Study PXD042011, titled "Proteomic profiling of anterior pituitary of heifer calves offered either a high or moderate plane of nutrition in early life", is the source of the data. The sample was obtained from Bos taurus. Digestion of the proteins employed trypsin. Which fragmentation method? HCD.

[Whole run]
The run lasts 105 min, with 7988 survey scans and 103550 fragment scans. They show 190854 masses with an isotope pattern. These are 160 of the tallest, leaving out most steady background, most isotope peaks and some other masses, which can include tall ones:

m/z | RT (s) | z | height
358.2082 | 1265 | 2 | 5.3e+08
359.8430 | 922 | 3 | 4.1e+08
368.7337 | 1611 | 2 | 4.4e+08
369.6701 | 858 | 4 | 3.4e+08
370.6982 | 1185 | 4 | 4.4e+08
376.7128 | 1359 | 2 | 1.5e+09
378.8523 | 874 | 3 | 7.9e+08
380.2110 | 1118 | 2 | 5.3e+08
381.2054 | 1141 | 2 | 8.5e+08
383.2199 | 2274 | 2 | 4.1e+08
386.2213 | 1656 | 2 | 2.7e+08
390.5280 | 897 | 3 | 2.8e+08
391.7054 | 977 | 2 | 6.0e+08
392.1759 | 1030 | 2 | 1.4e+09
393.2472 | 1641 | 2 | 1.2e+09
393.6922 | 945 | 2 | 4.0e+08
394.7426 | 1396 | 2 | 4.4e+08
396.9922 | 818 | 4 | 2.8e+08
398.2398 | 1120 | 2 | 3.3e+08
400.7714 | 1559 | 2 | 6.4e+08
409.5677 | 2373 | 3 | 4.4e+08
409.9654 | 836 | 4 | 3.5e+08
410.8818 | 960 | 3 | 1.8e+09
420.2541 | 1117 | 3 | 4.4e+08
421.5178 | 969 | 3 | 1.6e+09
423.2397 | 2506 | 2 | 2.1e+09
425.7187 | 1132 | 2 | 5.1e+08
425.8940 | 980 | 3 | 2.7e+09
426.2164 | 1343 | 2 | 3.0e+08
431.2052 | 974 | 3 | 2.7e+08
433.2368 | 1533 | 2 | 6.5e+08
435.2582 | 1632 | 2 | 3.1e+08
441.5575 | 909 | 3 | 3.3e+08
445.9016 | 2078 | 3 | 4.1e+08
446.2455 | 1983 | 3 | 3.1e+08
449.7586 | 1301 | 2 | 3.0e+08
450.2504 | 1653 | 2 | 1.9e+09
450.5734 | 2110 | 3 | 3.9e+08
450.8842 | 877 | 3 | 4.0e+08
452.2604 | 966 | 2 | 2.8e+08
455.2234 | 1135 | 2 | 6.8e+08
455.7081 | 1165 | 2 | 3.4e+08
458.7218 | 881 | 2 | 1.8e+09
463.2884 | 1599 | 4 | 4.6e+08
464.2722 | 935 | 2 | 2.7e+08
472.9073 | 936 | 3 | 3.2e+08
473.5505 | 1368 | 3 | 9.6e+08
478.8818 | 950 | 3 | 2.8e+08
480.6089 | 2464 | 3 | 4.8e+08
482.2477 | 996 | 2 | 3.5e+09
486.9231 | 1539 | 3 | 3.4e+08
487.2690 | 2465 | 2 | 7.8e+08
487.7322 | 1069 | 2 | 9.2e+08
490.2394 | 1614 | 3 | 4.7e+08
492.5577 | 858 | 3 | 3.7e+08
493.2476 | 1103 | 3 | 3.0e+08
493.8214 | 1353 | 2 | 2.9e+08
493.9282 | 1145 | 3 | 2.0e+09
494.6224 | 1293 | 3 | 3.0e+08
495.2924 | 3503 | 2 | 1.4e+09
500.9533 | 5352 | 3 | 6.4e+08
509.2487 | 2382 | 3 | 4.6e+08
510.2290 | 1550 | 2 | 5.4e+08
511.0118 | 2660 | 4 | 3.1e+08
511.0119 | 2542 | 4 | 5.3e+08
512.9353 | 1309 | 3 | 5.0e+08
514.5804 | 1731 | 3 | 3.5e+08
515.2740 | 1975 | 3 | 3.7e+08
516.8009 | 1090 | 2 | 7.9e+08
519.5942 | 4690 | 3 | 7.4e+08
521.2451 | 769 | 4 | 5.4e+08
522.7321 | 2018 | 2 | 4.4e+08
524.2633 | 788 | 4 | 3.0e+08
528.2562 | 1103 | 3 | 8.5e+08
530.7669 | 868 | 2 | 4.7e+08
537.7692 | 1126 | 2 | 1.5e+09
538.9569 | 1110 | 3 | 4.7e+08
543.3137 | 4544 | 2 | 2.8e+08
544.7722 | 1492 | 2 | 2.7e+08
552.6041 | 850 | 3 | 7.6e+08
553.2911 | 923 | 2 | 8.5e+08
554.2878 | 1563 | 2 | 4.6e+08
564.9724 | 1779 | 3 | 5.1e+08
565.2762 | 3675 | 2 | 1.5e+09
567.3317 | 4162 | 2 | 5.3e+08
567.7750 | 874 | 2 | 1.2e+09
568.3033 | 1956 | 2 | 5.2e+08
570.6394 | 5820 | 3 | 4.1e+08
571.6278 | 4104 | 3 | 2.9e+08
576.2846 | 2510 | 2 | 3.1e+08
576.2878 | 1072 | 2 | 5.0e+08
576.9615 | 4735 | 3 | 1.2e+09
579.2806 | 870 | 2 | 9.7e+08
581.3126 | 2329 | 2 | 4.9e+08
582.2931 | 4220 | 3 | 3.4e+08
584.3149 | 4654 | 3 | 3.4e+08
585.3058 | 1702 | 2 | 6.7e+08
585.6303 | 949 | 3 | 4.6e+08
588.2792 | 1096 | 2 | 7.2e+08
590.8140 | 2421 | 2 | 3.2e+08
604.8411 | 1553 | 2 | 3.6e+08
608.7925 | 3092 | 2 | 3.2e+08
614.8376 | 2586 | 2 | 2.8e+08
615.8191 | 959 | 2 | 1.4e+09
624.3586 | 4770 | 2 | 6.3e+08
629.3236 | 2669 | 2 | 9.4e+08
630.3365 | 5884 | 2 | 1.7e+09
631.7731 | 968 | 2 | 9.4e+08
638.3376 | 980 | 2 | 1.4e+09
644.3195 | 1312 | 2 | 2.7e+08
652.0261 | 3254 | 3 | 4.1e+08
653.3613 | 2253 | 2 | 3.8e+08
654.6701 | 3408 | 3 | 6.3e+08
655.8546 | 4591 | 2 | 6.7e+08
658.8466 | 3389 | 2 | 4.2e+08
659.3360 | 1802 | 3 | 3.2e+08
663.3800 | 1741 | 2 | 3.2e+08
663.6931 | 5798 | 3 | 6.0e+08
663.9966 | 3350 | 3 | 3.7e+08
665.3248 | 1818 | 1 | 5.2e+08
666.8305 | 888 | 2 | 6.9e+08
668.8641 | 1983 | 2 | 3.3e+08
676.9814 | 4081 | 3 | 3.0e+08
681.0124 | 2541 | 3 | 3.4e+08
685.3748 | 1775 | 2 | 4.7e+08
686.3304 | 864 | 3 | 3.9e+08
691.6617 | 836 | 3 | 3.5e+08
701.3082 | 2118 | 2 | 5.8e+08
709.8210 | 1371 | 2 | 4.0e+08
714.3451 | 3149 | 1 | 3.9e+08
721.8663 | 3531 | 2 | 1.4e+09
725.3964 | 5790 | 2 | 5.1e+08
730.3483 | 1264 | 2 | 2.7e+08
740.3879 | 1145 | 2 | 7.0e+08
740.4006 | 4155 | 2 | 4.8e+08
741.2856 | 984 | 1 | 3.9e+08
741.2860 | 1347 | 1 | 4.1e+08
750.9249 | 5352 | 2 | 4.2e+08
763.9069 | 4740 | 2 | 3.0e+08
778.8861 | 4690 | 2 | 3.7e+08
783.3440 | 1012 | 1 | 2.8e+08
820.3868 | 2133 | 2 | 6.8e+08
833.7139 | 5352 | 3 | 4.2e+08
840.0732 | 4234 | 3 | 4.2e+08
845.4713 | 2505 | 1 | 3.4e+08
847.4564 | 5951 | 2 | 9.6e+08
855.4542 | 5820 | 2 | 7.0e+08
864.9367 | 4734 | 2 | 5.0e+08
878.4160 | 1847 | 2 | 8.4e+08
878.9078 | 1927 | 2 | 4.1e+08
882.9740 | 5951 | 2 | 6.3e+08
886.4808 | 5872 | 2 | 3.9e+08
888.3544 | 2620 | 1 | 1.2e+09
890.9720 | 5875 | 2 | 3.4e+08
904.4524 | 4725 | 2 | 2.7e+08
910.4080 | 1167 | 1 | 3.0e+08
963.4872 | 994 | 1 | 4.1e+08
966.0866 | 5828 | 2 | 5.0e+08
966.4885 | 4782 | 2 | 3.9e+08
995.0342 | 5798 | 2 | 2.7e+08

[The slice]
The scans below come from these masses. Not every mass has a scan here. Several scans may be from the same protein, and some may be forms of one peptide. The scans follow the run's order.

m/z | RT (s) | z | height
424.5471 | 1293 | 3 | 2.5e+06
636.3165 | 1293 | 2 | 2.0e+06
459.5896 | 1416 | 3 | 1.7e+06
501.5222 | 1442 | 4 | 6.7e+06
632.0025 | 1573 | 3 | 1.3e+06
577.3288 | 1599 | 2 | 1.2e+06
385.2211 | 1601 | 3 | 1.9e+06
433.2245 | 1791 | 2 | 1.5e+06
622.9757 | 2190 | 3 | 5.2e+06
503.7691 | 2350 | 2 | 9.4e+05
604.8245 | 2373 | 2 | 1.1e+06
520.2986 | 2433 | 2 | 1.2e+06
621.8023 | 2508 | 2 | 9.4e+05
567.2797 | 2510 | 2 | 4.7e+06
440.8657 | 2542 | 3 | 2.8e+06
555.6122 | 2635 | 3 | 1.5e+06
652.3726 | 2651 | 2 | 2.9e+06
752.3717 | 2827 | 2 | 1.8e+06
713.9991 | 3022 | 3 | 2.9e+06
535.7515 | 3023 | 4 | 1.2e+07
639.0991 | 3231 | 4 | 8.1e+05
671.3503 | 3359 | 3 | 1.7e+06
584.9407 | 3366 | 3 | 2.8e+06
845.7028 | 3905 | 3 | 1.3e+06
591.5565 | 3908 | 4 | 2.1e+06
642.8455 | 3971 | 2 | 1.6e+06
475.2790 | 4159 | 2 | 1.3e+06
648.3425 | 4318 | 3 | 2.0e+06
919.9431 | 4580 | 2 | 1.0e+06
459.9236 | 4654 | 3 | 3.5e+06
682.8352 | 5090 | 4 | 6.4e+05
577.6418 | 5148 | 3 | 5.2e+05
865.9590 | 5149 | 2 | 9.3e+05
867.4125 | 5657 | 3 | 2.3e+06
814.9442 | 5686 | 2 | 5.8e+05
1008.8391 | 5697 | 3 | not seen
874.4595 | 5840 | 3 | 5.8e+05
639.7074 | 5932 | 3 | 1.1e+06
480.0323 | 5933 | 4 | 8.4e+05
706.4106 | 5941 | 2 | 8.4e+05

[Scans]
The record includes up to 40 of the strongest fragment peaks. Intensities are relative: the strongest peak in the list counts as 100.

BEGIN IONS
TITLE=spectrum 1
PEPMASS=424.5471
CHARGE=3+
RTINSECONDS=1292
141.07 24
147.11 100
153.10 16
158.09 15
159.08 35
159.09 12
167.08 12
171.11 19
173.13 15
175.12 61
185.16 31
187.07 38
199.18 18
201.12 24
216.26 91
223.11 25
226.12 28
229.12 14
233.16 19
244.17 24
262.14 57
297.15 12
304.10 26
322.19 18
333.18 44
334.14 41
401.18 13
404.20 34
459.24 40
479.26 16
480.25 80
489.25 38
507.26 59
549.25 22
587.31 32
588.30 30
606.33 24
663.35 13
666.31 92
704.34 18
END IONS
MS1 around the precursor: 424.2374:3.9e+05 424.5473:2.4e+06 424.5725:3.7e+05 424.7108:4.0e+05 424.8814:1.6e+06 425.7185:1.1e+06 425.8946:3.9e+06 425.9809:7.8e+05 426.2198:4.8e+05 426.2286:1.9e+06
Annotation:
* 147.11 = y(1) +K
* 262.14 = y(2) +D
* 333.18 = y(3) +A
* 480.25 = y(4) +F
* 666.31 = y(6) +GE
* 507.26 = b(5)
* 606.33 = b(6) +V
* 663.35 = b(7) +G
* 489.25 = b(5)-H2O
* 479.26 = a(5)
* 334.14 = GEF internal
Sequences that fit:
- KYGASVGEFADK, 99%
Protein: ATP synthase peripheral stalk subunit b, mitochondrial (ATP5PB, P13619)

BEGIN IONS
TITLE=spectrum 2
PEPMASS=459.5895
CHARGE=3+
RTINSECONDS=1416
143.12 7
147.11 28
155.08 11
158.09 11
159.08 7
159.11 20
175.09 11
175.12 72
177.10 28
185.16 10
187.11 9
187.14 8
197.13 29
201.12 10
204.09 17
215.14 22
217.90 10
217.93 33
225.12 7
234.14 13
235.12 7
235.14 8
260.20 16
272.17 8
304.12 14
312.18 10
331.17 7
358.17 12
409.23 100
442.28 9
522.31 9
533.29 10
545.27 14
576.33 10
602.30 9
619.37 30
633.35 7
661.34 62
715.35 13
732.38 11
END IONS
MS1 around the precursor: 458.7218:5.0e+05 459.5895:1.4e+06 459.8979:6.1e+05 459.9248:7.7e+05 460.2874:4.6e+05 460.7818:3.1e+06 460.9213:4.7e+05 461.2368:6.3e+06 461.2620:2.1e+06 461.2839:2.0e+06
Annotation:
* 175.12 = y(1) +R
* 312.18 = y(2) +H
* 409.23 = y(3) +P
* 522.31 = y(4) +L
* 619.37 = y(5) +P
* 533.29 = b(5)
* 661.34 = b(6) +Q
* 331.17 = b(6)^2+
* 158.09 = y(1)-NH3
* 155.08 = a(2)
* 633.35 = a(6)
* 235.12 = PH internal
Sequences that fit:
- [Gln->pyro-Glu]-QAPPRQPPLPHR, 99%
Protein: KH domain-containing, RNA-binding, signal transduction-associated protein 1 (KHDRBS1, Q29RQ2)

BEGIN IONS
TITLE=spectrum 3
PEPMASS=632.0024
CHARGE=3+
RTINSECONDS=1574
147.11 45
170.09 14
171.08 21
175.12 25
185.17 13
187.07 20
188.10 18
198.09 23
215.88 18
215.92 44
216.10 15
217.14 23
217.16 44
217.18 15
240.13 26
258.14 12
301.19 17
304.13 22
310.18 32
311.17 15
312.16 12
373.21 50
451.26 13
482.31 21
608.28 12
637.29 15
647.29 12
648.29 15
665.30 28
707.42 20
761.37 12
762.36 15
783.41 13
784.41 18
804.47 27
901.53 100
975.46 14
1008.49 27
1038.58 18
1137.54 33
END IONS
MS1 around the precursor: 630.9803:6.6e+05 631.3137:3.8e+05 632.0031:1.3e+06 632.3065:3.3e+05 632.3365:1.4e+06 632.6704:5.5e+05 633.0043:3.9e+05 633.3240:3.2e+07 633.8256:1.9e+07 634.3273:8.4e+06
Annotation:
* 175.12 = y(1) +R
* 482.31 = y(4) +PLP
* 707.42 = y(6) +PQ
* 804.47 = y(7) +P
* 901.53 = y(8) +P
* 451.26 = y(8)^2+
* 1038.58 = y(9) +H
* 783.41 = y(15)^2+
* 216.10 = b(2) +QS
* 198.09 = b(2)-H2O
* 311.17 = b(3)-H2O
* 312.16 = b(3)-NH3
* 975.46 = b(10)-H2O
* 188.10 = a(2)
* 301.19 = a(3)
* 240.13 = SIG-H2O internal
* 258.14 = SIG internal
* 608.28 = PSGQTH internal
Sequences that fit:
- QSIGPSGQTHPPPQPLPR, 90%
Protein: RNA-binding protein 12 (RBM12, F1MND5)

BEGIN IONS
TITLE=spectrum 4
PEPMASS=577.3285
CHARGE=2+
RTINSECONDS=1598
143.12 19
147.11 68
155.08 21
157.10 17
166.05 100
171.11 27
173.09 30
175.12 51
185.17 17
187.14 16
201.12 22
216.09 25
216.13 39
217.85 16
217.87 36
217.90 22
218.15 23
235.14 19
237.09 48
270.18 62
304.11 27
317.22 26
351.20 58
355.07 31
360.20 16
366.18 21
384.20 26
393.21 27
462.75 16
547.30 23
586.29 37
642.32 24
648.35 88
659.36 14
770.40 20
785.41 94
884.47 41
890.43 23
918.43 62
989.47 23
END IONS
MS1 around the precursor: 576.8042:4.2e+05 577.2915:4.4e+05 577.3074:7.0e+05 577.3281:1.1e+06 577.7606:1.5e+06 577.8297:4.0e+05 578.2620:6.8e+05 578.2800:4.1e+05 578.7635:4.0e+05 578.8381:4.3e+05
Annotation:
* 175.12 = y(1) +R
* 547.30 = y(5)
* 648.35 = y(6) +T
* 785.41 = y(7) +H
* 393.21 = y(7)^2+
* 884.47 = y(8) +V
* 157.10 = b(2) +GV
* 270.18 = b(3) +I
* 384.20 = y(7)-H2O^2+
Sequences that fit:
- GVIVHTMAAVR, 99%
Protein: long-chain-fatty-acid--CoA ligase (ACSL3, F1MEX9)

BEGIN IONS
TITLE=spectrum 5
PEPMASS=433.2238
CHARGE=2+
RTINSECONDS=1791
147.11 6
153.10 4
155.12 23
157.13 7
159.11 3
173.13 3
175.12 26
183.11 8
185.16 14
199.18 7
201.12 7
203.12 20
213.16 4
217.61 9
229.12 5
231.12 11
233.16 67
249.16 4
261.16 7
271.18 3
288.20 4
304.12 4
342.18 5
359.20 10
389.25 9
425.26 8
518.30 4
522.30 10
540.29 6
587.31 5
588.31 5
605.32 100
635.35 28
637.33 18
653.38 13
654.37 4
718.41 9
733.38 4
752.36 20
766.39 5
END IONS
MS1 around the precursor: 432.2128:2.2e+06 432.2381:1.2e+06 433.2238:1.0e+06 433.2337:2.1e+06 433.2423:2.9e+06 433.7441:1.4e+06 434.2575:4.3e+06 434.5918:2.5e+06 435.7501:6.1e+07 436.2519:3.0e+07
Annotation:
* 175.12 = y(1) +R
* 522.30 = y(4) +TFV
* 637.33 = y(5) +D
* 752.36 = y(6) +D
* 229.12 = b(2) +LD
* 201.12 = a(2)
Sequences that fit:
- LDDTFVR, 98%
Protein: DnaJ homolog subfamily C member 7 (DNAJC7, F1N7H0)

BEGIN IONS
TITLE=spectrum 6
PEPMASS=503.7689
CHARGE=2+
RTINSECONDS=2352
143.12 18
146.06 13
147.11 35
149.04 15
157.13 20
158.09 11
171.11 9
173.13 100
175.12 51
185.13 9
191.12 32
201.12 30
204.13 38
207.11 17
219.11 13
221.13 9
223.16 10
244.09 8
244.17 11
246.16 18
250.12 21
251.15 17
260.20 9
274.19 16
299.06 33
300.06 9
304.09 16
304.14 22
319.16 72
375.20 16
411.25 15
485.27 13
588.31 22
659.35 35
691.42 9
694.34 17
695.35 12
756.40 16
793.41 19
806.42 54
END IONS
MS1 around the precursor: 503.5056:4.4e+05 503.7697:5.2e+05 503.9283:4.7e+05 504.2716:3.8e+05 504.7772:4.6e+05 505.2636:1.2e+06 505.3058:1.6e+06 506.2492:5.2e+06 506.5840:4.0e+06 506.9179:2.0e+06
Annotation:
* 175.12 = y(1) +R
* 246.16 = y(2) +A
* 375.20 = y(3) +E
* 588.31 = y(5) +NV
* 659.35 = y(6) +A
* 806.42 = y(7) +F
* 201.12 = b(2) +SI
* 158.09 = y(1)-NH3
* 173.13 = a(2)
Sequences that fit:
- SIFANVEAR, 99%
Protein: WASH complex subunit 4 (WASHC4, A0A3Q1MJ20)

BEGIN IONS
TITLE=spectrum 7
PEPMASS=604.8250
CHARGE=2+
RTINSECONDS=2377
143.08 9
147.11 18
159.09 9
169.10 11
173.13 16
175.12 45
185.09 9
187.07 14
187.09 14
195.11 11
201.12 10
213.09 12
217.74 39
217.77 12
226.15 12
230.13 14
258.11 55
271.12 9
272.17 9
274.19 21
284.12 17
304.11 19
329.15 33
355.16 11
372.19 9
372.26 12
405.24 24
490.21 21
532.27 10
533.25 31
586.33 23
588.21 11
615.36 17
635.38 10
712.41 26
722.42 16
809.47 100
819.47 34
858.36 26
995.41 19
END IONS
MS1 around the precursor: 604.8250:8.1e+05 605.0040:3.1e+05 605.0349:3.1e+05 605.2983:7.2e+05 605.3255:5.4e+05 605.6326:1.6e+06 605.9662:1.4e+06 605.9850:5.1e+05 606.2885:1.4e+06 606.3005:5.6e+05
Annotation:
* 175.12 = y(1) +R
* 274.19 = y(2) +V
* 615.36 = y(5) +PPF
* 712.41 = y(6) +P
* 809.47 = y(7) +P
* 405.24 = y(7)^2+
* 187.07 = b(2) +AD
* 258.11 = b(3) +A
* 329.15 = b(4) +A
* 143.08 = AA internal
* 169.10 = AP internal
Sequences that fit:
- ADAAAPPPPFVR, 99%
Protein: Dual specificity phosphatase 28 (DUSP28, A0A3Q1MH98)

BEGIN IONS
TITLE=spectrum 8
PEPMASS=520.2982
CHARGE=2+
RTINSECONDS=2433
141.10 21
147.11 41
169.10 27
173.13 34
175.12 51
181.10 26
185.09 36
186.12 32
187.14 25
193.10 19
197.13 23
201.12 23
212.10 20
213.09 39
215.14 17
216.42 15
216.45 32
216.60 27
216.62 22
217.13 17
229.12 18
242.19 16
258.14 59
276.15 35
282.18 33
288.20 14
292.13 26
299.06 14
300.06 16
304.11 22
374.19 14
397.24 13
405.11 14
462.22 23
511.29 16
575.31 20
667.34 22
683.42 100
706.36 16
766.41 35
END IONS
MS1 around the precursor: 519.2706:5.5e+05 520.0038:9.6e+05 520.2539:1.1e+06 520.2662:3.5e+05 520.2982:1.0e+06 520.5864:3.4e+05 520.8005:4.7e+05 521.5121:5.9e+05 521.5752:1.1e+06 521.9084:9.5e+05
Annotation:
* 175.12 = y(1) +R
* 288.20 = y(2) +L
* 683.42 = y(6)
* 229.12 = b(2) +LD
* 201.12 = a(2)
* 511.29 = precursor-H2O^2+
Sequences that fit:
- LDQPANLLR, 98%
Protein: a variant or close relative of Eukaryotic translation initiation factor 4 gamma 1 (EIF4G1, A0A3Q1LUT2)

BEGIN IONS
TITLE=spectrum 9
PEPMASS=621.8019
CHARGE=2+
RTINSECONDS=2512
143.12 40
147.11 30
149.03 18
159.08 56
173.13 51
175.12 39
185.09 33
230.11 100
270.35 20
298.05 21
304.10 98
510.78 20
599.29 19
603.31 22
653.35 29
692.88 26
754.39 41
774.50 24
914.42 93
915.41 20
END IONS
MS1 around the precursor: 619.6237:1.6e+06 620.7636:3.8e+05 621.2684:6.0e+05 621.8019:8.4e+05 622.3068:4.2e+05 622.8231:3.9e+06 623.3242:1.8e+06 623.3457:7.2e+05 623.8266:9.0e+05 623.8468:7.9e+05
Annotation:
* 175.12 = y(1) +R
* 653.35 = y(5)
* 754.39 = y(6) +T
* 914.42 = y(7) +C[Carbamidomethyl]
* 159.08 = b(2) +SA
* 230.11 = b(3) +A
Sequences that fit:
- SAAVC[Carbamidomethyl]TAYLMR, 99%
Protein: Dual specificity phosphatase 28 (DUSP28, A0A3Q1MH98)

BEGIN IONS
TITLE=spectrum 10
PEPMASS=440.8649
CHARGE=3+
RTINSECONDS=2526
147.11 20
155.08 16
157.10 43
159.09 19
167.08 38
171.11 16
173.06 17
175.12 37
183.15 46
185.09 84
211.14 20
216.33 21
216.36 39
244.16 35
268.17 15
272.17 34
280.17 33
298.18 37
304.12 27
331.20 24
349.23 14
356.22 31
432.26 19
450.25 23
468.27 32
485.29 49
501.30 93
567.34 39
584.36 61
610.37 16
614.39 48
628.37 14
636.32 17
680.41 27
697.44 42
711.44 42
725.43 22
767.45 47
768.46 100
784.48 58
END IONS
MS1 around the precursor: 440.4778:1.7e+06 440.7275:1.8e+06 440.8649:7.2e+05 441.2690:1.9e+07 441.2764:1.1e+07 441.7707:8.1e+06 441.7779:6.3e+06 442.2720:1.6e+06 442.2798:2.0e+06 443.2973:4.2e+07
Annotation: nothing assigned
Sequences that fit: not identified

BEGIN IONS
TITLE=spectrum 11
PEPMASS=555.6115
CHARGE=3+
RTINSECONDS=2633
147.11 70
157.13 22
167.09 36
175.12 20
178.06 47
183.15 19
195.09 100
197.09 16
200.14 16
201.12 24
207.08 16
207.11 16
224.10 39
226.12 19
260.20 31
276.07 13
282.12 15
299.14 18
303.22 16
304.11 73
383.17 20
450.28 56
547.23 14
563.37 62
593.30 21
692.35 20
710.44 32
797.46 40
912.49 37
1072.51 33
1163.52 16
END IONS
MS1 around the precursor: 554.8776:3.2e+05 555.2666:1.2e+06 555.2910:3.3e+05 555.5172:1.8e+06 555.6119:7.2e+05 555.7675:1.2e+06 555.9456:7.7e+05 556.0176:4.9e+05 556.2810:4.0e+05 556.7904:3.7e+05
Annotation:
* 147.11 = y(1) +K
* 303.22 = y(2) +R
* 450.28 = y(3) +F
* 563.37 = y(4) +I
* 710.44 = y(5) +F
* 797.46 = y(6) +S
* 912.49 = y(7) +D
* 1072.51 = y(8) +C[Carbamidomethyl]
* 692.35 = y(11)^2+ +TPL
* 195.09 = b(2) +GH
* 282.12 = b(3) +S
* 383.17 = b(4) +T
* 593.30 = b(6) +PL
* 167.09 = a(2)
* 276.07 = C[Carbamidomethyl]D internal
Sequences that fit:
- GHSTPLC[Carbamidomethyl]DSFIFRK, 99%
Protein: long-chain-fatty-acid--CoA ligase (ACSL3, F1MEX9)

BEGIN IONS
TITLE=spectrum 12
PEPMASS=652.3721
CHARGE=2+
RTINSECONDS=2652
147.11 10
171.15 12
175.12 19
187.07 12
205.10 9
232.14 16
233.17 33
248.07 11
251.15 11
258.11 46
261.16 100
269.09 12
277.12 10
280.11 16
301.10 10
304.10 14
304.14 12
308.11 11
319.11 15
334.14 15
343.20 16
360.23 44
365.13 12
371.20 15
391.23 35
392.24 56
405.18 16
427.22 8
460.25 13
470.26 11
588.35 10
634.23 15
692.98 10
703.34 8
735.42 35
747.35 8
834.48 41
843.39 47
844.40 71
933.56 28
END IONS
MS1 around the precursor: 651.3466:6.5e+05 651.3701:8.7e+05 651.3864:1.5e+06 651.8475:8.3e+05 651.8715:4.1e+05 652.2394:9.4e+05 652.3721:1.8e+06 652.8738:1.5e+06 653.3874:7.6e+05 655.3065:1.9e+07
Annotation:
* 175.12 = y(1) +R
* 232.14 = y(2) +G
* 460.25 = y(4) +VE
* 588.35 = y(5) +K
* 735.42 = y(6) +F
* 834.48 = y(7) +V
* 933.56 = y(8) +V
* 258.11 = b(3) +AGE
* 371.20 = b(4) +I
* 470.26 = b(5) +V
* 343.20 = a(4)
Sequences that fit:
- AGEIVVFKVEGR, 99%
Protein: Signal peptidase complex catalytic subunit SEC11 (SEC11C, A0AAA9T6A1)

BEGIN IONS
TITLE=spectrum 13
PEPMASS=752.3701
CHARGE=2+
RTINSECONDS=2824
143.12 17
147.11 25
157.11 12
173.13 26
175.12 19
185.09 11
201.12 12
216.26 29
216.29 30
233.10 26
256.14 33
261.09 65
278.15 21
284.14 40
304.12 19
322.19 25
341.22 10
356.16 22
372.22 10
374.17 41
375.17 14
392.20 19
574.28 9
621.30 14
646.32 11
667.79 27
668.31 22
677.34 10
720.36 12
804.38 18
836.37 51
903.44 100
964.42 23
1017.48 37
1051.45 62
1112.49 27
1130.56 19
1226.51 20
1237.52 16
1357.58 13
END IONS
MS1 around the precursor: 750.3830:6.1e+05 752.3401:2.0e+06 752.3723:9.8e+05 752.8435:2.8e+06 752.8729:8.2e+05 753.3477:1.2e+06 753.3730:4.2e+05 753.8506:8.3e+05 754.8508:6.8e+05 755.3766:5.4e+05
Annotation:
* 147.11 = y(1) +K
* 677.34 = y(7)
* 903.44 = y(9) +PE
* 1017.48 = y(10) +N
* 1130.56 = y(11) +L
* 261.09 = b(2) +EM
* 374.17 = b(3) +I
* 201.12 = y(2)-NH3
* 356.16 = b(3)-H2O
* 233.10 = a(2)
* 341.22 = ILN internal
Sequences that fit:
- EMILNPEGDVTSAK, 90%
Protein: RNA-binding protein 12 (RBM12, F1MND5)
Likely also present: GLPWSC[Carbamidomethyl]SADEVQR [z=2] - y(1) 175.12, y(7) 804.38, y(8) 964.42, y(9) 1051.45, y(10) 1237.52

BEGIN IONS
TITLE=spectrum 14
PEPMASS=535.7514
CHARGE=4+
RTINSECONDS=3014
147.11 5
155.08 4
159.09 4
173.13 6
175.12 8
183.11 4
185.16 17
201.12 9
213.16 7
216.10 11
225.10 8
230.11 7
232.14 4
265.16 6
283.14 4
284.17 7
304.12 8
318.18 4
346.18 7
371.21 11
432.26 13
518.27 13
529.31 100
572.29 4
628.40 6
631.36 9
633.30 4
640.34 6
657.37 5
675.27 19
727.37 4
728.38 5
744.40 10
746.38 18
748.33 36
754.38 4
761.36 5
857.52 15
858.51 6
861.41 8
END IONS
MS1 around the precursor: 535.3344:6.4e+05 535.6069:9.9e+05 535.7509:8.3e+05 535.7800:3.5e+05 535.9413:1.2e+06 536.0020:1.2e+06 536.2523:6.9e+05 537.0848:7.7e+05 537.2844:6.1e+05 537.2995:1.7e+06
Annotation:
* 147.11 = y(1) +K
* 284.17 = y(2) +H
* 371.21 = y(3) +S
* 518.27 = y(4) +F
* 631.36 = y(5) +L
* 746.38 = y(6) +D
* 728.38 = y(6)-H2O
Sequences that fit:
- GDSKKDDEENYLDLFSHK, 90%
Protein: KH domain-containing, RNA-binding, signal transduction-associated protein 1 (KHDRBS1, Q29RQ2)

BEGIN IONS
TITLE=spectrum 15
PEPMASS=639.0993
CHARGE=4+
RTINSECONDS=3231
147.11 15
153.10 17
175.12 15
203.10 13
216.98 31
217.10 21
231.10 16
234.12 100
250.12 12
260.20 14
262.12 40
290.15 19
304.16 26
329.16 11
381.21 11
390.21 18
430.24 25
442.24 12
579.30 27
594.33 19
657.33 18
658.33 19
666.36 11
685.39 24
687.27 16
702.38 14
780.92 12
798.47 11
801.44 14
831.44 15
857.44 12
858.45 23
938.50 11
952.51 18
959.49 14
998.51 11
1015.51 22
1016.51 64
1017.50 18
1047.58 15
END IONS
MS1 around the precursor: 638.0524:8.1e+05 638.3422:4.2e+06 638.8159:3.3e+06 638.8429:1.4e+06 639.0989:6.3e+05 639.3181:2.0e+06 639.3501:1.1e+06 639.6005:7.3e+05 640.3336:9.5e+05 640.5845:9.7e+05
Annotation:
* 175.12 = y(1) +R
* 304.16 = y(2) +E
* 666.36 = y(12)^2+
* 780.92 = y(15)^2+ +SAA
* 831.44 = y(16)^2+ +T
* 938.50 = y(18)^2+ +TL
* 329.16 = b(3) +RGD
* 442.24 = b(4) +L
* 579.30 = b(5) +H
* 290.15 = b(5)^2+
* 390.21 = b(7)^2+ +VT
* 594.33 = b(18)^3+
* 1047.58 = b(21)^2+ +LAE
* 381.21 = b(7)-H2O^2+
Sequences that fit:
- RGDLHVTLTSAAGTSTVLLAERER, 99%
Protein: Neuroendocrine convertase 1 (PCSK1, Q9GLR1)

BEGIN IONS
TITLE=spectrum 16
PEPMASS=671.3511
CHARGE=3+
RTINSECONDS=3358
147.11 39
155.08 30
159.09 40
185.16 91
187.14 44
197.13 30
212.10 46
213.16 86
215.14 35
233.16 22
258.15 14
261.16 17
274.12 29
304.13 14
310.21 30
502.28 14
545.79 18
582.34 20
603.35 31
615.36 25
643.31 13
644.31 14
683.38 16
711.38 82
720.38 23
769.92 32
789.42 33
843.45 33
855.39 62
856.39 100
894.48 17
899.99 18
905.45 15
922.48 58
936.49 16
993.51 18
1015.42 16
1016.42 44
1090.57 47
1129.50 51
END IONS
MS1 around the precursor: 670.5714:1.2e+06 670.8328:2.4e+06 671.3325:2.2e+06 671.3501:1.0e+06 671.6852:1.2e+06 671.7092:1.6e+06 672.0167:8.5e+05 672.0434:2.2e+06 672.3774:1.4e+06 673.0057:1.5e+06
Annotation:
* 147.11 = y(1) +K
* 603.35 = y(5)
* 789.42 = y(6) +W
* 936.49 = y(7) +F
* 993.51 = y(8) +G
* 1090.57 = y(9) +P
* 545.79 = y(9)^2+
* 582.34 = b(6)
* 711.38 = b(7) +E
* 922.48 = b(9) +PN
* 258.15 = y(2)-NH3
* 905.45 = b(9)-NH3
* 683.38 = a(7)
* 894.48 = a(9)
* 159.09 = imm. W
Sequences that fit:
- SARPVAEPNPGFWSQLQK, 90%
Protein: Dual specificity phosphatase 28 (DUSP28, A0A3Q1MH98)

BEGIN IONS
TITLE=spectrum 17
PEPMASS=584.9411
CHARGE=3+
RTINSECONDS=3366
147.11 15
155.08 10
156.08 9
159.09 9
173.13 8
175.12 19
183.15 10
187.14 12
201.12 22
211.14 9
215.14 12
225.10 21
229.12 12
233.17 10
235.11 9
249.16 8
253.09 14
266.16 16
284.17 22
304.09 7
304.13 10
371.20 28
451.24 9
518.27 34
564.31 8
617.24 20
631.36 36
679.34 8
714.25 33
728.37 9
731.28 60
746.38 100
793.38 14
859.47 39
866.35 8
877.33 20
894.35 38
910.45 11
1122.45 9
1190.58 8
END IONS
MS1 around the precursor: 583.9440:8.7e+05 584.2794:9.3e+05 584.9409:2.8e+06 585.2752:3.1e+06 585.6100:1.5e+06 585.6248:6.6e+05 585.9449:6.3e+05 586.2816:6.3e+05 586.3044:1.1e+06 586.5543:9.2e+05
Relative to scan 14, this peptide measures about 387.18 Da lighter. Shared peaks include that scan's y(1), y(2), y(3), y(4), y(5) and y(6).
Annotation:
* 147.11 = y(1) +K
* 284.17 = y(2) +H
* 371.20 = y(3) +S
* 518.27 = y(4) +F
* 631.36 = y(5) +L
* 746.38 = y(6) +D
* 859.47 = y(7) +L
* 617.24 = b(5)
* 731.28 = b(6) +N
* 894.35 = b(7) +Y
* 1122.45 = b(9) +LD
* 266.16 = y(2)-H2O
* 728.37 = y(6)-H2O
* 714.25 = b(6)-NH3
* 877.33 = b(7)-NH3
* 201.12 = LD-CO internal
* 225.10 = SH internal
* 229.12 = LD internal
* 235.11 = FS internal
Sequences that fit:
- KDDEENYLDLFSHK, 99%
Protein: KH domain-containing, RNA-binding, signal transduction-associated protein 1 (KHDRBS1, Q29RQ2)

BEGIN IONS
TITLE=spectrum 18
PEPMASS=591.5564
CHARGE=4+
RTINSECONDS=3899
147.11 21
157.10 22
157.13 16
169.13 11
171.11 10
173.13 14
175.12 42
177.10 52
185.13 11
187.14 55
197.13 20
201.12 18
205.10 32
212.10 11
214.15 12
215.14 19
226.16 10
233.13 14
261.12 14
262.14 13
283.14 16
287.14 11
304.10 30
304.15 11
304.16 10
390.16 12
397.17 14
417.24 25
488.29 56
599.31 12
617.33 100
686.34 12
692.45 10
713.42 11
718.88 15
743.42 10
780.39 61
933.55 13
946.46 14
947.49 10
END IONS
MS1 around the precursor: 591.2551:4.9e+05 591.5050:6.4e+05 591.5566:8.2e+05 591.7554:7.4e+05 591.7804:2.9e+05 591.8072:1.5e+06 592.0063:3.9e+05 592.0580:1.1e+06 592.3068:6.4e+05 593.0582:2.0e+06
Annotation:
* 175.12 = y(1) +R
* 304.16 = y(2) +E
* 417.24 = y(3) +L
* 617.33 = y(5) +EA
* 780.39 = y(6) +Y
* 226.16 = b(2) +KP
* 933.55 = b(9)
* 718.88 = b(13)^2+
* 287.14 = y(2)-NH3
* 599.31 = y(5)-H2O
* 157.13 = AL-CO internal
* 185.13 = AL internal
* 212.10 = PN internal
* 233.13 = PY-CO internal
* 261.12 = PY internal
* 390.16 = PYE internal
Sequences that fit:
- KPPSAKPNIPYENFYEALER, 90%
Protein: Neuroendocrine convertase 1 (PCSK1, Q9GLR1)

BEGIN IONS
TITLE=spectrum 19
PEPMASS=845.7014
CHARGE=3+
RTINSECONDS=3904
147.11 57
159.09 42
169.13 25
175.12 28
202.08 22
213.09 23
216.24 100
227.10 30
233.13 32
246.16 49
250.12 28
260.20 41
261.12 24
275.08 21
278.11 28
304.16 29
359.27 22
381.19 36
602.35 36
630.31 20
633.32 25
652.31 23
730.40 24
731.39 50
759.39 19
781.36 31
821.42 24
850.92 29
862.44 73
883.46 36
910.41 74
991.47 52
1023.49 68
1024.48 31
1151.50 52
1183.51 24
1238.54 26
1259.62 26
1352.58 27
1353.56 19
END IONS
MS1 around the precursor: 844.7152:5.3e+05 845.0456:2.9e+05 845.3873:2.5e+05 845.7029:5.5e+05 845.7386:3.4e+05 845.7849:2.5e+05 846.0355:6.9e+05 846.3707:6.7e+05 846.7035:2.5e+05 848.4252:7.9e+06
Annotation:
* 147.11 = y(1) +K
* 260.20 = y(2) +L
* 359.27 = y(3) +V
* 602.35 = y(5) +NE
* 731.39 = y(6) +E
* 862.44 = y(7) +M
* 991.47 = y(8) +E
* 1151.50 = y(9) +C[Carbamidomethyl]
* 1238.54 = y(10) +S
* 1352.58 = y(11) +N
* 652.31 = b(6)
* 781.36 = b(7) +E
* 910.41 = b(8) +E
* 1023.49 = b(9) +L
* 1183.51 = b(10) +C[Carbamidomethyl]
* 202.08 = NS internal
* 275.08 = C[Carbamidomethyl]N internal
* 159.09 = imm. W
Sequences that fit:
- GLHGTWEELC[Carbamidomethyl]NSC[Carbamidomethyl]EMENEVLK, 99%
Protein: long-chain-fatty-acid--CoA ligase (ACSL3, F1MEX9)

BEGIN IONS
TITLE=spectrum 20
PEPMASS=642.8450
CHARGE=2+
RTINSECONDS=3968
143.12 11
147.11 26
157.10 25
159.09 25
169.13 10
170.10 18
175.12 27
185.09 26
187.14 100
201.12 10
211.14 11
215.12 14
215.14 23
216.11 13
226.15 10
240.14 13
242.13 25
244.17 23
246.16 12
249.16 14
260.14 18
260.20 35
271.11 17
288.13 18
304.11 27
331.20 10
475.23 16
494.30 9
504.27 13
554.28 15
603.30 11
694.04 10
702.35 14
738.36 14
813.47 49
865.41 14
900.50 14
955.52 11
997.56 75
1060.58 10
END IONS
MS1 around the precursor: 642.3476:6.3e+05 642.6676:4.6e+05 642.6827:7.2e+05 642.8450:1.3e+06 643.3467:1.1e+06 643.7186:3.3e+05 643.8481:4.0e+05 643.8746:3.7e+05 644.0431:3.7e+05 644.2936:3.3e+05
Annotation:
* 147.11 = y(1) +K
* 260.20 = y(2) +L
* 504.27 = y(4) +ED
* 813.47 = y(7) +PLV
* 900.50 = y(8) +S
* 997.56 = y(9) +P
* 288.13 = b(2) +WT
* 260.14 = a(2)
* 554.28 = PLVED internal
* 159.09 = imm. W
Sequences that fit:
- WTPSPLVEDLK, 99%
Protein: Acyl-CoA dehydrogenase family member 10 (LOC511425, A0AAA9TJ26)

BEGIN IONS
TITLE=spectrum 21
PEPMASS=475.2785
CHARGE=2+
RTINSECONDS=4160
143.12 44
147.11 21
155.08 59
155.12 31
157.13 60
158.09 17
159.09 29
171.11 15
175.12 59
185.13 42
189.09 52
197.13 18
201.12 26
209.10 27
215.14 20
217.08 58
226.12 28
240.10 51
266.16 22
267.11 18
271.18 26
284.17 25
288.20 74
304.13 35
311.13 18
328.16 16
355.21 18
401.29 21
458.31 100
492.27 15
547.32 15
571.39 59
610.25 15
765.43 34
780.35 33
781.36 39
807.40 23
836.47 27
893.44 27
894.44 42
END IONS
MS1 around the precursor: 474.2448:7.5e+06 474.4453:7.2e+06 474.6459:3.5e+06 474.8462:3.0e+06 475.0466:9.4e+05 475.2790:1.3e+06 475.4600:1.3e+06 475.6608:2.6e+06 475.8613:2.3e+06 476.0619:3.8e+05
Annotation:
* 147.11 = y(1) +K
* 547.32 = y(4) +WLT
* 765.43 = y(6) +AF
* 836.47 = y(7) +A
* 185.13 = b(2) +LA
* 157.13 = a(2)
* 159.09 = imm. W
Sequences that fit:
- LAAFWLTK, 99%
Protein: Regulator of microtubule dynamics protein 1 (RMDN1, Q32KL4)
Likely also present: AVEHLDDLPGALSELSDLHAHK [z=5] - b(2) 171.11, y(2) 284.17, y(3) 355.21, y(4) 492.27, b(7) 780.35, b(8) 893.44

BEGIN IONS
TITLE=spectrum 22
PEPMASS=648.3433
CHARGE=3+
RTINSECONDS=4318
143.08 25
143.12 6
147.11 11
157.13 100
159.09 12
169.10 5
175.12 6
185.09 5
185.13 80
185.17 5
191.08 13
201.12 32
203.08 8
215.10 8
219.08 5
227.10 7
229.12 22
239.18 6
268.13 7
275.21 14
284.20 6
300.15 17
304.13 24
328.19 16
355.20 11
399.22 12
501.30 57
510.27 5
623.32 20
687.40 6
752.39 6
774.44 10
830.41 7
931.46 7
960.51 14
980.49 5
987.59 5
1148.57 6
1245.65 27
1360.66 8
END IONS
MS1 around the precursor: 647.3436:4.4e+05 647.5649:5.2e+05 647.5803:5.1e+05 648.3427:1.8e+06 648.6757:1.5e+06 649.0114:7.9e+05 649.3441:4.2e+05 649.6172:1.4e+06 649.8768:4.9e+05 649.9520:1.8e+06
Annotation:
* 147.11 = y(1) +K
* 275.21 = y(2) +K
* 501.30 = y(4) +PE
* 687.40 = y(6) +SV
* 774.44 = y(7) +S
* 960.51 = y(8) +W
* 1148.57 = y(10) +ST
* 1245.65 = y(11) +P
* 623.32 = y(11)^2+
* 1360.66 = y(12) +D
* 830.41 = y(15)^2+ +DLA
* 185.13 = b(2) +AL
* 284.20 = b(3) +V
* 399.22 = b(4) +D
* 157.13 = a(2)
* 185.09 = PS internal
* 201.12 = DL-CO internal
* 215.10 = VD internal
* 227.10 = PE internal
* 229.12 = DL internal
* 300.15 = DLA internal
* 328.19 = LVD internal
* 355.20 = PEK internal
* 159.09 = imm. W
Sequences that fit:
- ALVDLADPSTWSSVPEKK, 99%
Protein: Neuroendocrine convertase 1 (PCSK1, Q9GLR1)

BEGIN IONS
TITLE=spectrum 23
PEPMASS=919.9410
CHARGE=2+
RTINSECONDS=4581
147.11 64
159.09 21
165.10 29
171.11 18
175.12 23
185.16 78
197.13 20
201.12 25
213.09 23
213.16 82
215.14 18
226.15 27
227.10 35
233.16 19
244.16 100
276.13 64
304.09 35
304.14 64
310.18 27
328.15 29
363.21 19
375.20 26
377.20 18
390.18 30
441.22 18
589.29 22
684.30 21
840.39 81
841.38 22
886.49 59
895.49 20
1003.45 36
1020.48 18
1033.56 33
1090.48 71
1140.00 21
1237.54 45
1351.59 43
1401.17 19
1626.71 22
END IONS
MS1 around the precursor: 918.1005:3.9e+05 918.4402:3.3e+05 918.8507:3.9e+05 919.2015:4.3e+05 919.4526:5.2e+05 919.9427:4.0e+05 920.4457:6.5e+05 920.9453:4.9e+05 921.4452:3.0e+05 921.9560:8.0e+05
Annotation:
* 147.11 = y(1) +K
* 310.18 = y(2) +Y
* 441.22 = y(3) +M
* 684.30 = y(5) +NE
* 840.39 = y(7) +GV
* 1003.45 = y(8) +Y
* 1090.48 = y(9) +S
* 1237.54 = y(10) +F
* 1351.59 = y(11) +N
* 1626.71 = y(13) +FQ
* 213.16 = b(2) +LV
* 185.16 = a(2)
* 276.13 = FQ internal
* 375.20 = VFQ internal
* 390.18 = FQN internal
Sequences that fit:
- LVFQNFSYGVNEMYK, 99%
Protein: L-2-hydroxyglutarate dehydrogenase, mitochondrial (L2HGDH, A7MBI3)

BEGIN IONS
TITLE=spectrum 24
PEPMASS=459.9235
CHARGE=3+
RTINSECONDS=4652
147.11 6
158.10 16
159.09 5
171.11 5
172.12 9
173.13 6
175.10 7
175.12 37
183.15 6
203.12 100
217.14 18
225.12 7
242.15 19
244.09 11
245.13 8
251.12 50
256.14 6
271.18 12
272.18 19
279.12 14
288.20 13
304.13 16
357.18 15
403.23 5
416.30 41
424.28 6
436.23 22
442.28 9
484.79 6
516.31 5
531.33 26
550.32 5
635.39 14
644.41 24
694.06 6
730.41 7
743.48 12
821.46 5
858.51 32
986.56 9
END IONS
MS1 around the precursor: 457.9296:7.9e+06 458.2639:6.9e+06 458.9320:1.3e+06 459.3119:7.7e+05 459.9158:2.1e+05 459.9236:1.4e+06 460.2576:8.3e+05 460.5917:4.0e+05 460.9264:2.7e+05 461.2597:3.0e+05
Annotation:
* 147.11 = y(1) +K
* 416.30 = y(3) +LR
* 531.33 = y(4) +D
* 644.41 = y(5) +L
* 743.48 = y(6) +V
* 858.51 = y(7) +D
* 986.56 = y(8) +Q
* 550.32 = y(9)^2+ +L
* 279.12 = b(2) +FM
* 251.12 = a(2)
* 357.18 = LQD internal
Sequences that fit:
- FMLQDVLDLRK, 99%
Protein: Eukaryotic translation initiation factor 4 gamma 1 (EIF4G1, A0A3Q1LUT2)

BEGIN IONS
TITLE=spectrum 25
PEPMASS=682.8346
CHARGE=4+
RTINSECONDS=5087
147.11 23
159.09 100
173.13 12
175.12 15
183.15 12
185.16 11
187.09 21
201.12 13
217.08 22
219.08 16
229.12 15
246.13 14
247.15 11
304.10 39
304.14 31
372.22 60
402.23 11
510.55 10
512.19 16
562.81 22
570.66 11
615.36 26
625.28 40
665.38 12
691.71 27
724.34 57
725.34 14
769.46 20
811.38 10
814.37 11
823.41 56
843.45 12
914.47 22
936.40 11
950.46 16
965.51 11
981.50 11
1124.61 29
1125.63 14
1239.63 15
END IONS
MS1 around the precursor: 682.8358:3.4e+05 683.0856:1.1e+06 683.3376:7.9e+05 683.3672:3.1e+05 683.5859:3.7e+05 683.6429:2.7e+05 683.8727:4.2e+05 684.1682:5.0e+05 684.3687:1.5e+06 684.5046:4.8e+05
Annotation:
* 147.11 = y(1) +K
* 615.36 = y(5)
* 843.45 = y(7) +NN
* 914.47 = y(8) +A
* 1124.61 = y(10) +PL
* 562.81 = y(10)^2+
* 1239.63 = y(11) +D
* 512.19 = b(4)
* 625.28 = b(5) +L
* 724.34 = b(6) +V
* 823.41 = b(7) +V
* 304.14 = b(5)-H2O^2+
* 219.08 = a(2)
* 217.08 = SE internal
* 159.09 = imm. W
Sequences that fit:
- DMQHLVVWTSEYDPLANNPGWKK, 90%
Protein: Neuroendocrine convertase 1 (PCSK1, Q9GLR1)

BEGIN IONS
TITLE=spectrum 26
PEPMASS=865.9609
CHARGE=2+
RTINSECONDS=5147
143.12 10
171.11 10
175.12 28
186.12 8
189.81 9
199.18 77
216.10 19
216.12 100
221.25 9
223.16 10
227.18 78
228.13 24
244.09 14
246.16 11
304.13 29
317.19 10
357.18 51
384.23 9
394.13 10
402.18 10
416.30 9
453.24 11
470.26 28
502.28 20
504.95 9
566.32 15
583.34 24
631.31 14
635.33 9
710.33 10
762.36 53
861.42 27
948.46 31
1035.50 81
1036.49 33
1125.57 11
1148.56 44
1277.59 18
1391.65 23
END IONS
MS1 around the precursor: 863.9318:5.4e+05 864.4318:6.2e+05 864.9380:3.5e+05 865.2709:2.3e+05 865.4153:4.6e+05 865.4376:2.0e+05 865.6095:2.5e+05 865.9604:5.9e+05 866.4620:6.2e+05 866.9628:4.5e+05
Annotation:
* 175.12 = y(1) +R
* 246.16 = y(2) +A
* 317.19 = y(3) +A
* 502.28 = y(5) +AN
* 631.31 = y(6) +E
* 762.36 = y(7) +M
* 861.42 = y(8) +V
* 948.46 = y(9) +S
* 1035.50 = y(10) +S
* 1148.56 = y(11) +L
* 1391.65 = y(13) +NE
* 227.18 = b(2) +LI
* 583.34 = b(5) +INE
* 566.32 = b(5)-NH3
* 199.18 = a(2)
* 216.10 = NE-CO internal
* 228.13 = IN internal
* 244.09 = NE internal
* 357.18 = INE internal
* 470.26 = IINE internal
Sequences that fit:
- LIINELSSVMEANAAR, 99%
Protein: Importin 9 (IPO9, G5E567)

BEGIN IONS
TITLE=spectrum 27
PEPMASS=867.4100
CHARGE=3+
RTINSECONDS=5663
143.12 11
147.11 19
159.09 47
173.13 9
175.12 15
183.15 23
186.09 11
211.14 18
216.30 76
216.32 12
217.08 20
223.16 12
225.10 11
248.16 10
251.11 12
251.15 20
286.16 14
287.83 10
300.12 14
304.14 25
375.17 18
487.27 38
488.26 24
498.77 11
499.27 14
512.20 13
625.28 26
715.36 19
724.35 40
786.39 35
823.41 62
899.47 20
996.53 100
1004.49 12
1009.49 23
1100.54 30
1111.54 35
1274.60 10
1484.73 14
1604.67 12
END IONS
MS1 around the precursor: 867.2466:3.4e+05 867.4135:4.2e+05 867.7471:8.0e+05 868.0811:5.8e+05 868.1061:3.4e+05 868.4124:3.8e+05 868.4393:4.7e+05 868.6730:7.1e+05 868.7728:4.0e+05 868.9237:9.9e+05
Against scan 25, the neutral mass is about 128.10 Da lighter. The peaks in common include that scan's b(4), b(5), b(6), b(7) and y(1). Shifted by that mass, divided by the ion's charge: scan 25's y(5) to 487.27 (y(4) here), y(7) to 715.36 (y(6) here), y(8) to 786.39 (y(7) here), y(10) to 996.53 (y(9) here), y(10)^2+ to 498.77 (y(9)^2+ here).
Annotation:
* 147.11 = y(1) +K
* 487.27 = y(4) +PGW
* 715.36 = y(6) +NN
* 786.39 = y(7) +A
* 899.47 = y(8) +L
* 996.53 = y(9) +P
* 498.77 = y(9)^2+
* 1111.54 = y(10) +D
* 1274.60 = y(11) +Y
* 512.20 = b(4)
* 625.28 = b(5) +L
* 724.35 = b(6) +V
* 823.41 = b(7) +V
* 1009.49 = b(8) +W
* 304.14 = b(5)-H2O^2+
* 183.15 = PL-CO internal
* 186.09 = AN internal
* 211.14 = PL internal
* 217.08 = SE internal
* 223.16 = HL-CO internal
* 251.15 = HL internal
* 286.16 = VW internal
* 375.17 = WTS internal
* 159.09 = imm. W
* 499.27 = y(9)^2+ iso1
Sequences that fit:
- DMQHLVVWTSEYDPLANNPGWK, 99%
Protein: Neuroendocrine convertase 1 (PCSK1, Q9GLR1)

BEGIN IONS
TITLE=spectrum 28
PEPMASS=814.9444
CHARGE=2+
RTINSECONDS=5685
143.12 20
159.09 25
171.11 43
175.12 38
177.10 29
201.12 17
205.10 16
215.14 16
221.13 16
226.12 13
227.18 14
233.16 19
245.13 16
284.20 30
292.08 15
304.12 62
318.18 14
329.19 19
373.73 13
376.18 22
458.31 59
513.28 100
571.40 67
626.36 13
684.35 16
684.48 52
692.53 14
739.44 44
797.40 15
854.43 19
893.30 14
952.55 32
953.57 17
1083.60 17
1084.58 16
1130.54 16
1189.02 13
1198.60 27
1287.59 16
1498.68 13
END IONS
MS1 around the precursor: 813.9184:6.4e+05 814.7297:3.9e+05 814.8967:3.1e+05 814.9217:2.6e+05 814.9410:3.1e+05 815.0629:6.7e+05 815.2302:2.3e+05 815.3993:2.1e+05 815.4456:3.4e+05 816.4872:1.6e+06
Annotation:
* 175.12 = y(1) +R
* 329.19 = y(3) +PG
* 513.28 = y(5) +PS
* 626.36 = y(6) +L
* 739.44 = y(7) +L
* 952.55 = y(10) +GGV
* 1083.60 = y(11) +M
* 1198.60 = y(12) +D
* 171.11 = b(2) +AV
* 284.20 = b(3) +I
* 143.12 = a(2)
* 376.18 = IFD internal
Sequences that fit:
- AVIFDMGGVLLPSPGR, 99%
Protein: Acyl-CoA dehydrogenase family member 10 (LOC511425, A0AAA9TJ26)

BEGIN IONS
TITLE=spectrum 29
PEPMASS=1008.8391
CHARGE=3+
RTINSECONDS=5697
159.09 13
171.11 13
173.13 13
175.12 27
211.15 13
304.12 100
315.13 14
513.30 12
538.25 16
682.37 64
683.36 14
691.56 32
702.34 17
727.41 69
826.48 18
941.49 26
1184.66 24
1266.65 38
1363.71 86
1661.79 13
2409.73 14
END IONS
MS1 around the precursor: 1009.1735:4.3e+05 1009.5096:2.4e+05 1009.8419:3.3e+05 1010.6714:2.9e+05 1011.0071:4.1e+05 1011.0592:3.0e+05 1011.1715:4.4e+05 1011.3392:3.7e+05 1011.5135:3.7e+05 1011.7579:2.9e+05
Annotation:
* 175.12 = y(1) +R
* 727.41 = y(6)
* 826.48 = y(7) +V
* 941.49 = y(8) +D
* 1266.65 = y(11) +PDL
* 1363.71 = y(12) +P
* 682.37 = y(12)^2+
* 171.11 = b(2) +LG
* 513.30 = b(6)
* 1661.79 = b(16)
* 315.13 = GEQ internal
* 538.25 = PPDLD internal
Sequences that fit:
- LGGTALAQC[Carbamidomethyl]FSQLGEQPPDLDVPENLVR, 90%
Protein: Phosphoribosylformylglycinamidine synthase (PFAS, F1N4K1)

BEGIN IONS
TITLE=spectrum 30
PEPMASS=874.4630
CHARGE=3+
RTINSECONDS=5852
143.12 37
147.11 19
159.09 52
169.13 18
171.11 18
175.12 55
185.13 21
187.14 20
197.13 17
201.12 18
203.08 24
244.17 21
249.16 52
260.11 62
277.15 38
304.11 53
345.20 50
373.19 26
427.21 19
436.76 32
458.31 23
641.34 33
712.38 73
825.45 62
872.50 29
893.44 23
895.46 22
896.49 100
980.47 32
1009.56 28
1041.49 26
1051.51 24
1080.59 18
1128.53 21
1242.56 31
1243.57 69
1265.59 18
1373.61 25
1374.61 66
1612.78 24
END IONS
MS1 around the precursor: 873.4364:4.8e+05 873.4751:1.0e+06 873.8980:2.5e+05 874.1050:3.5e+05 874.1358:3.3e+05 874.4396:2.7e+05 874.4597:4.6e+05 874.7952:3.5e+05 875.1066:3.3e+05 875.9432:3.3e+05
Annotation:
* 175.12 = y(1) +R
* 427.21 = y(3) +HD
* 641.34 = y(5) +TL
* 712.38 = y(6) +A
* 825.45 = y(7) +L
* 896.49 = y(8) +A
* 1009.56 = y(9) +I
* 895.46 = y(17)^2+
* 277.15 = b(2) +YL
* 1612.78 = b(15)
* 249.16 = a(2)
Sequences that fit:
- YLLSFAHPPSADLEAIALATLHDR, 90%
Protein: Phosphoribosylformylglycinamidine synthase (PFAS, F1N4K1)

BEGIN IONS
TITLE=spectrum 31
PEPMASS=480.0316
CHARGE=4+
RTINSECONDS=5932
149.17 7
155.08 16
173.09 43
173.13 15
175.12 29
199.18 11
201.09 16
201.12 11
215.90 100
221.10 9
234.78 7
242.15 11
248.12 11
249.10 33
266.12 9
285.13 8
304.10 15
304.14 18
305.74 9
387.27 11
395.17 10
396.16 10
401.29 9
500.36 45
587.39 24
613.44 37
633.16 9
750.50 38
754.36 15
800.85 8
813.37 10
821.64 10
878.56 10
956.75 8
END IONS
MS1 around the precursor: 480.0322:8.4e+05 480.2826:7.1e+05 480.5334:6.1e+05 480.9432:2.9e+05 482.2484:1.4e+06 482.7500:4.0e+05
Annotation:
* 175.12 = y(1) +R
* 387.27 = y(3) +LV
* 500.36 = y(4) +L
* 613.44 = y(5) +L
* 750.50 = y(6) +H
* 878.56 = y(7) +Q
* 201.09 = b(2) +AE
* 173.09 = a(2)
* 173.13 = LS-CO internal
* 201.12 = LS internal
* 242.15 = LQ internal
* 266.12 = QH internal
* 285.13 = HF internal
* 395.17 = EQH internal
Sequences that fit:
- AEQHFLSILQHLLLVR, 99%
Protein: Diaphanous related formin 1 (DIAPH1, A0ABI0NVG4)

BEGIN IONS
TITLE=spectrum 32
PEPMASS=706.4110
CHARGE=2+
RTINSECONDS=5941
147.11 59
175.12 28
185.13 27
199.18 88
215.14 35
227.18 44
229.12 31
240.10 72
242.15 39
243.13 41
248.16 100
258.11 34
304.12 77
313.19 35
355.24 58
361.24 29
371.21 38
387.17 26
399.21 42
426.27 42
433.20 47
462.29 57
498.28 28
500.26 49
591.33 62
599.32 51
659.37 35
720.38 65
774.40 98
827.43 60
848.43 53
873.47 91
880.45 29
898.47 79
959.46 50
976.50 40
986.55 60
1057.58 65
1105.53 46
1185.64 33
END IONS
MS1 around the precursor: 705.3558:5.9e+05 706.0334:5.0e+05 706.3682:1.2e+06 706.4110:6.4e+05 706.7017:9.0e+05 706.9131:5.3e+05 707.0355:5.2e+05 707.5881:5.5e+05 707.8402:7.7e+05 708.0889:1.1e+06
Annotation:
* 433.20 = y(3) +REE
* 659.37 = y(5) +LL
* 774.40 = y(6) +D
* 873.47 = y(7) +V
* 986.55 = y(8) +L
* 1057.58 = y(9) +A
* 1185.64 = y(10) +Q
* 227.18 = b(2) +LL
* 355.24 = b(3) +Q
* 426.27 = b(4) +A
* 199.18 = a(2)
* 313.19 = LQA internal
Sequences that fit:
- LLQALVDLLREE, 99%
Protein: Neuroendocrine convertase 1 (PCSK1, Q9GLR1)

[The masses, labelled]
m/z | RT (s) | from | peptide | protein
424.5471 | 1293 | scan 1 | KYGASVGEFADK | ATP5PB
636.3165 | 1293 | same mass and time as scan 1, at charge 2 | KYGASVGEFADK | ATP5PB
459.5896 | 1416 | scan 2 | [Gln->pyro-Glu]-QAPPRQPPLPHR | KHDRBS1
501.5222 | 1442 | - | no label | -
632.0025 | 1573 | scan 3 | QSIGPSGQTHPPPQPLPR | RBM12
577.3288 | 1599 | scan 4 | GVIVHTMAAVR | ACSL3
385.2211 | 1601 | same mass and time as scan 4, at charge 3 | GVIVHTMAAVR | ACSL3
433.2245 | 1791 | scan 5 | LDDTFVR | DNAJC7
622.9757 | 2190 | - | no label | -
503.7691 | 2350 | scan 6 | SIFANVEAR | WASHC4
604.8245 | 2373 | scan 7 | ADAAAPPPPFVR | DUSP28
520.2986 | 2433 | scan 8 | LDQPANLLR | a variant or close relative of EIF4G1
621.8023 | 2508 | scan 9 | SAAVC[Carbamidomethyl]TAYLMR | DUSP28
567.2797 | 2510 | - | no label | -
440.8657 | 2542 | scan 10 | no label | -
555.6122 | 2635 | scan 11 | GHSTPLC[Carbamidomethyl]DSFIFRK | ACSL3
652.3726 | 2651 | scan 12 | AGEIVVFKVEGR | SEC11C
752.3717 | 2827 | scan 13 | EMILNPEGDVTSAK | RBM12
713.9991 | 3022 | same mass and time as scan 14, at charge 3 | GDSKKDDEENYLDLFSHK | KHDRBS1
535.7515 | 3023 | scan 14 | GDSKKDDEENYLDLFSHK | KHDRBS1
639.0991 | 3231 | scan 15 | RGDLHVTLTSAAGTSTVLLAERER | PCSK1
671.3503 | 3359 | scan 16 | SARPVAEPNPGFWSQLQK | DUSP28
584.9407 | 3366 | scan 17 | KDDEENYLDLFSHK | KHDRBS1
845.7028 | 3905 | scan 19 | GLHGTWEELC[Carbamidomethyl]NSC[Carbamidomethyl]EMENEVLK | ACSL3
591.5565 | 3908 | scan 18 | KPPSAKPNIPYENFYEALER | PCSK1
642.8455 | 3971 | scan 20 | WTPSPLVEDLK | Acyl-CoA dehydrogenase family member 10 (A0AAA9TJ26)
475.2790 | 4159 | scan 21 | LAAFWLTK | RMDN1
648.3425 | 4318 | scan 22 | ALVDLADPSTWSSVPEKK | PCSK1
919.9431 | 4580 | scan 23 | LVFQNFSYGVNEMYK | L2HGDH
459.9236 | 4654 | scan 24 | FMLQDVLDLRK | EIF4G1
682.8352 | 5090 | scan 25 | DMQHLVVWTSEYDPLANNPGWKK | PCSK1
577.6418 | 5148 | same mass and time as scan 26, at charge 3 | LIINELSSVMEANAAR | IPO9
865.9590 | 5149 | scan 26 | LIINELSSVMEANAAR | IPO9
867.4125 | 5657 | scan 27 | DMQHLVVWTSEYDPLANNPGWK | PCSK1
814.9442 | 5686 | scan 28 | AVIFDMGGVLLPSPGR | Acyl-CoA dehydrogenase family member 10 (A0AAA9TJ26)
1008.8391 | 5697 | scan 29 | LGGTALAQC[Carbamidomethyl]FSQLGEQPPDLDVPENLVR | PFAS
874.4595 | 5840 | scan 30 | YLLSFAHPPSADLEAIALATLHDR | PFAS
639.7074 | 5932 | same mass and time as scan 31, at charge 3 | AEQHFLSILQHLLLVR | DIAPH1
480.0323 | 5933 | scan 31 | AEQHFLSILQHLLLVR | DIAPH1
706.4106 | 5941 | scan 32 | LLQALVDLLREE | PCSK1

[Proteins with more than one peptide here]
- Scans 2, 14 and 17: 3 peptides of KH domain-containing, RNA-binding, signal transduction-associated protein 1 (KHDRBS1, Q29RQ2). These scans cover residues 32-43 and 135-152 of its 443 residues.
- Scans 3 and 13: 2 peptides of RNA-binding protein 12 (RBM12, F1MND5). These scans cover residues 393-410 and 530-543 of its 953 residues.
- Scans 4, 11 and 19: 3 peptides of long-chain-fatty-acid--CoA ligase (ACSL3, F1MEX9). These scans cover residues 250-260, 423-436 and 640-660 of its 720 residues.
- Scans 7, 9 and 16: 3 peptides of Dual specificity phosphatase 28 (DUSP28, A0A3Q1MH98). These scans cover residues 10-21, 110-120 and 135-152 of its 173 residues.
- Scans 8 and 24: 2 peptides of Eukaryotic translation initiation factor 4 gamma 1 (EIF4G1, A0A3Q1LUT2) or of its close relatives.
- Scans 15, 18, 22, 25, 27 and 32: 6 peptides of Neuroendocrine convertase 1 (PCSK1, Q9GLR1). These scans cover residues 406-428, 448-465, 518-541, 687-706 and 741-752 of its 753 residues.
- Scans 20 and 28: 2 peptides of Acyl-CoA dehydrogenase family member 10 (LOC511425, A0AAA9TJ26). These scans cover residues 110-125 and 757-767 of its 1121 residues.
- Scans 29 and 30: 2 peptides of Phosphoribosylformylglycinamidine synthase (PFAS, F1N4K1). These scans cover residues 154-177 and 892-919 of its 1367 residues.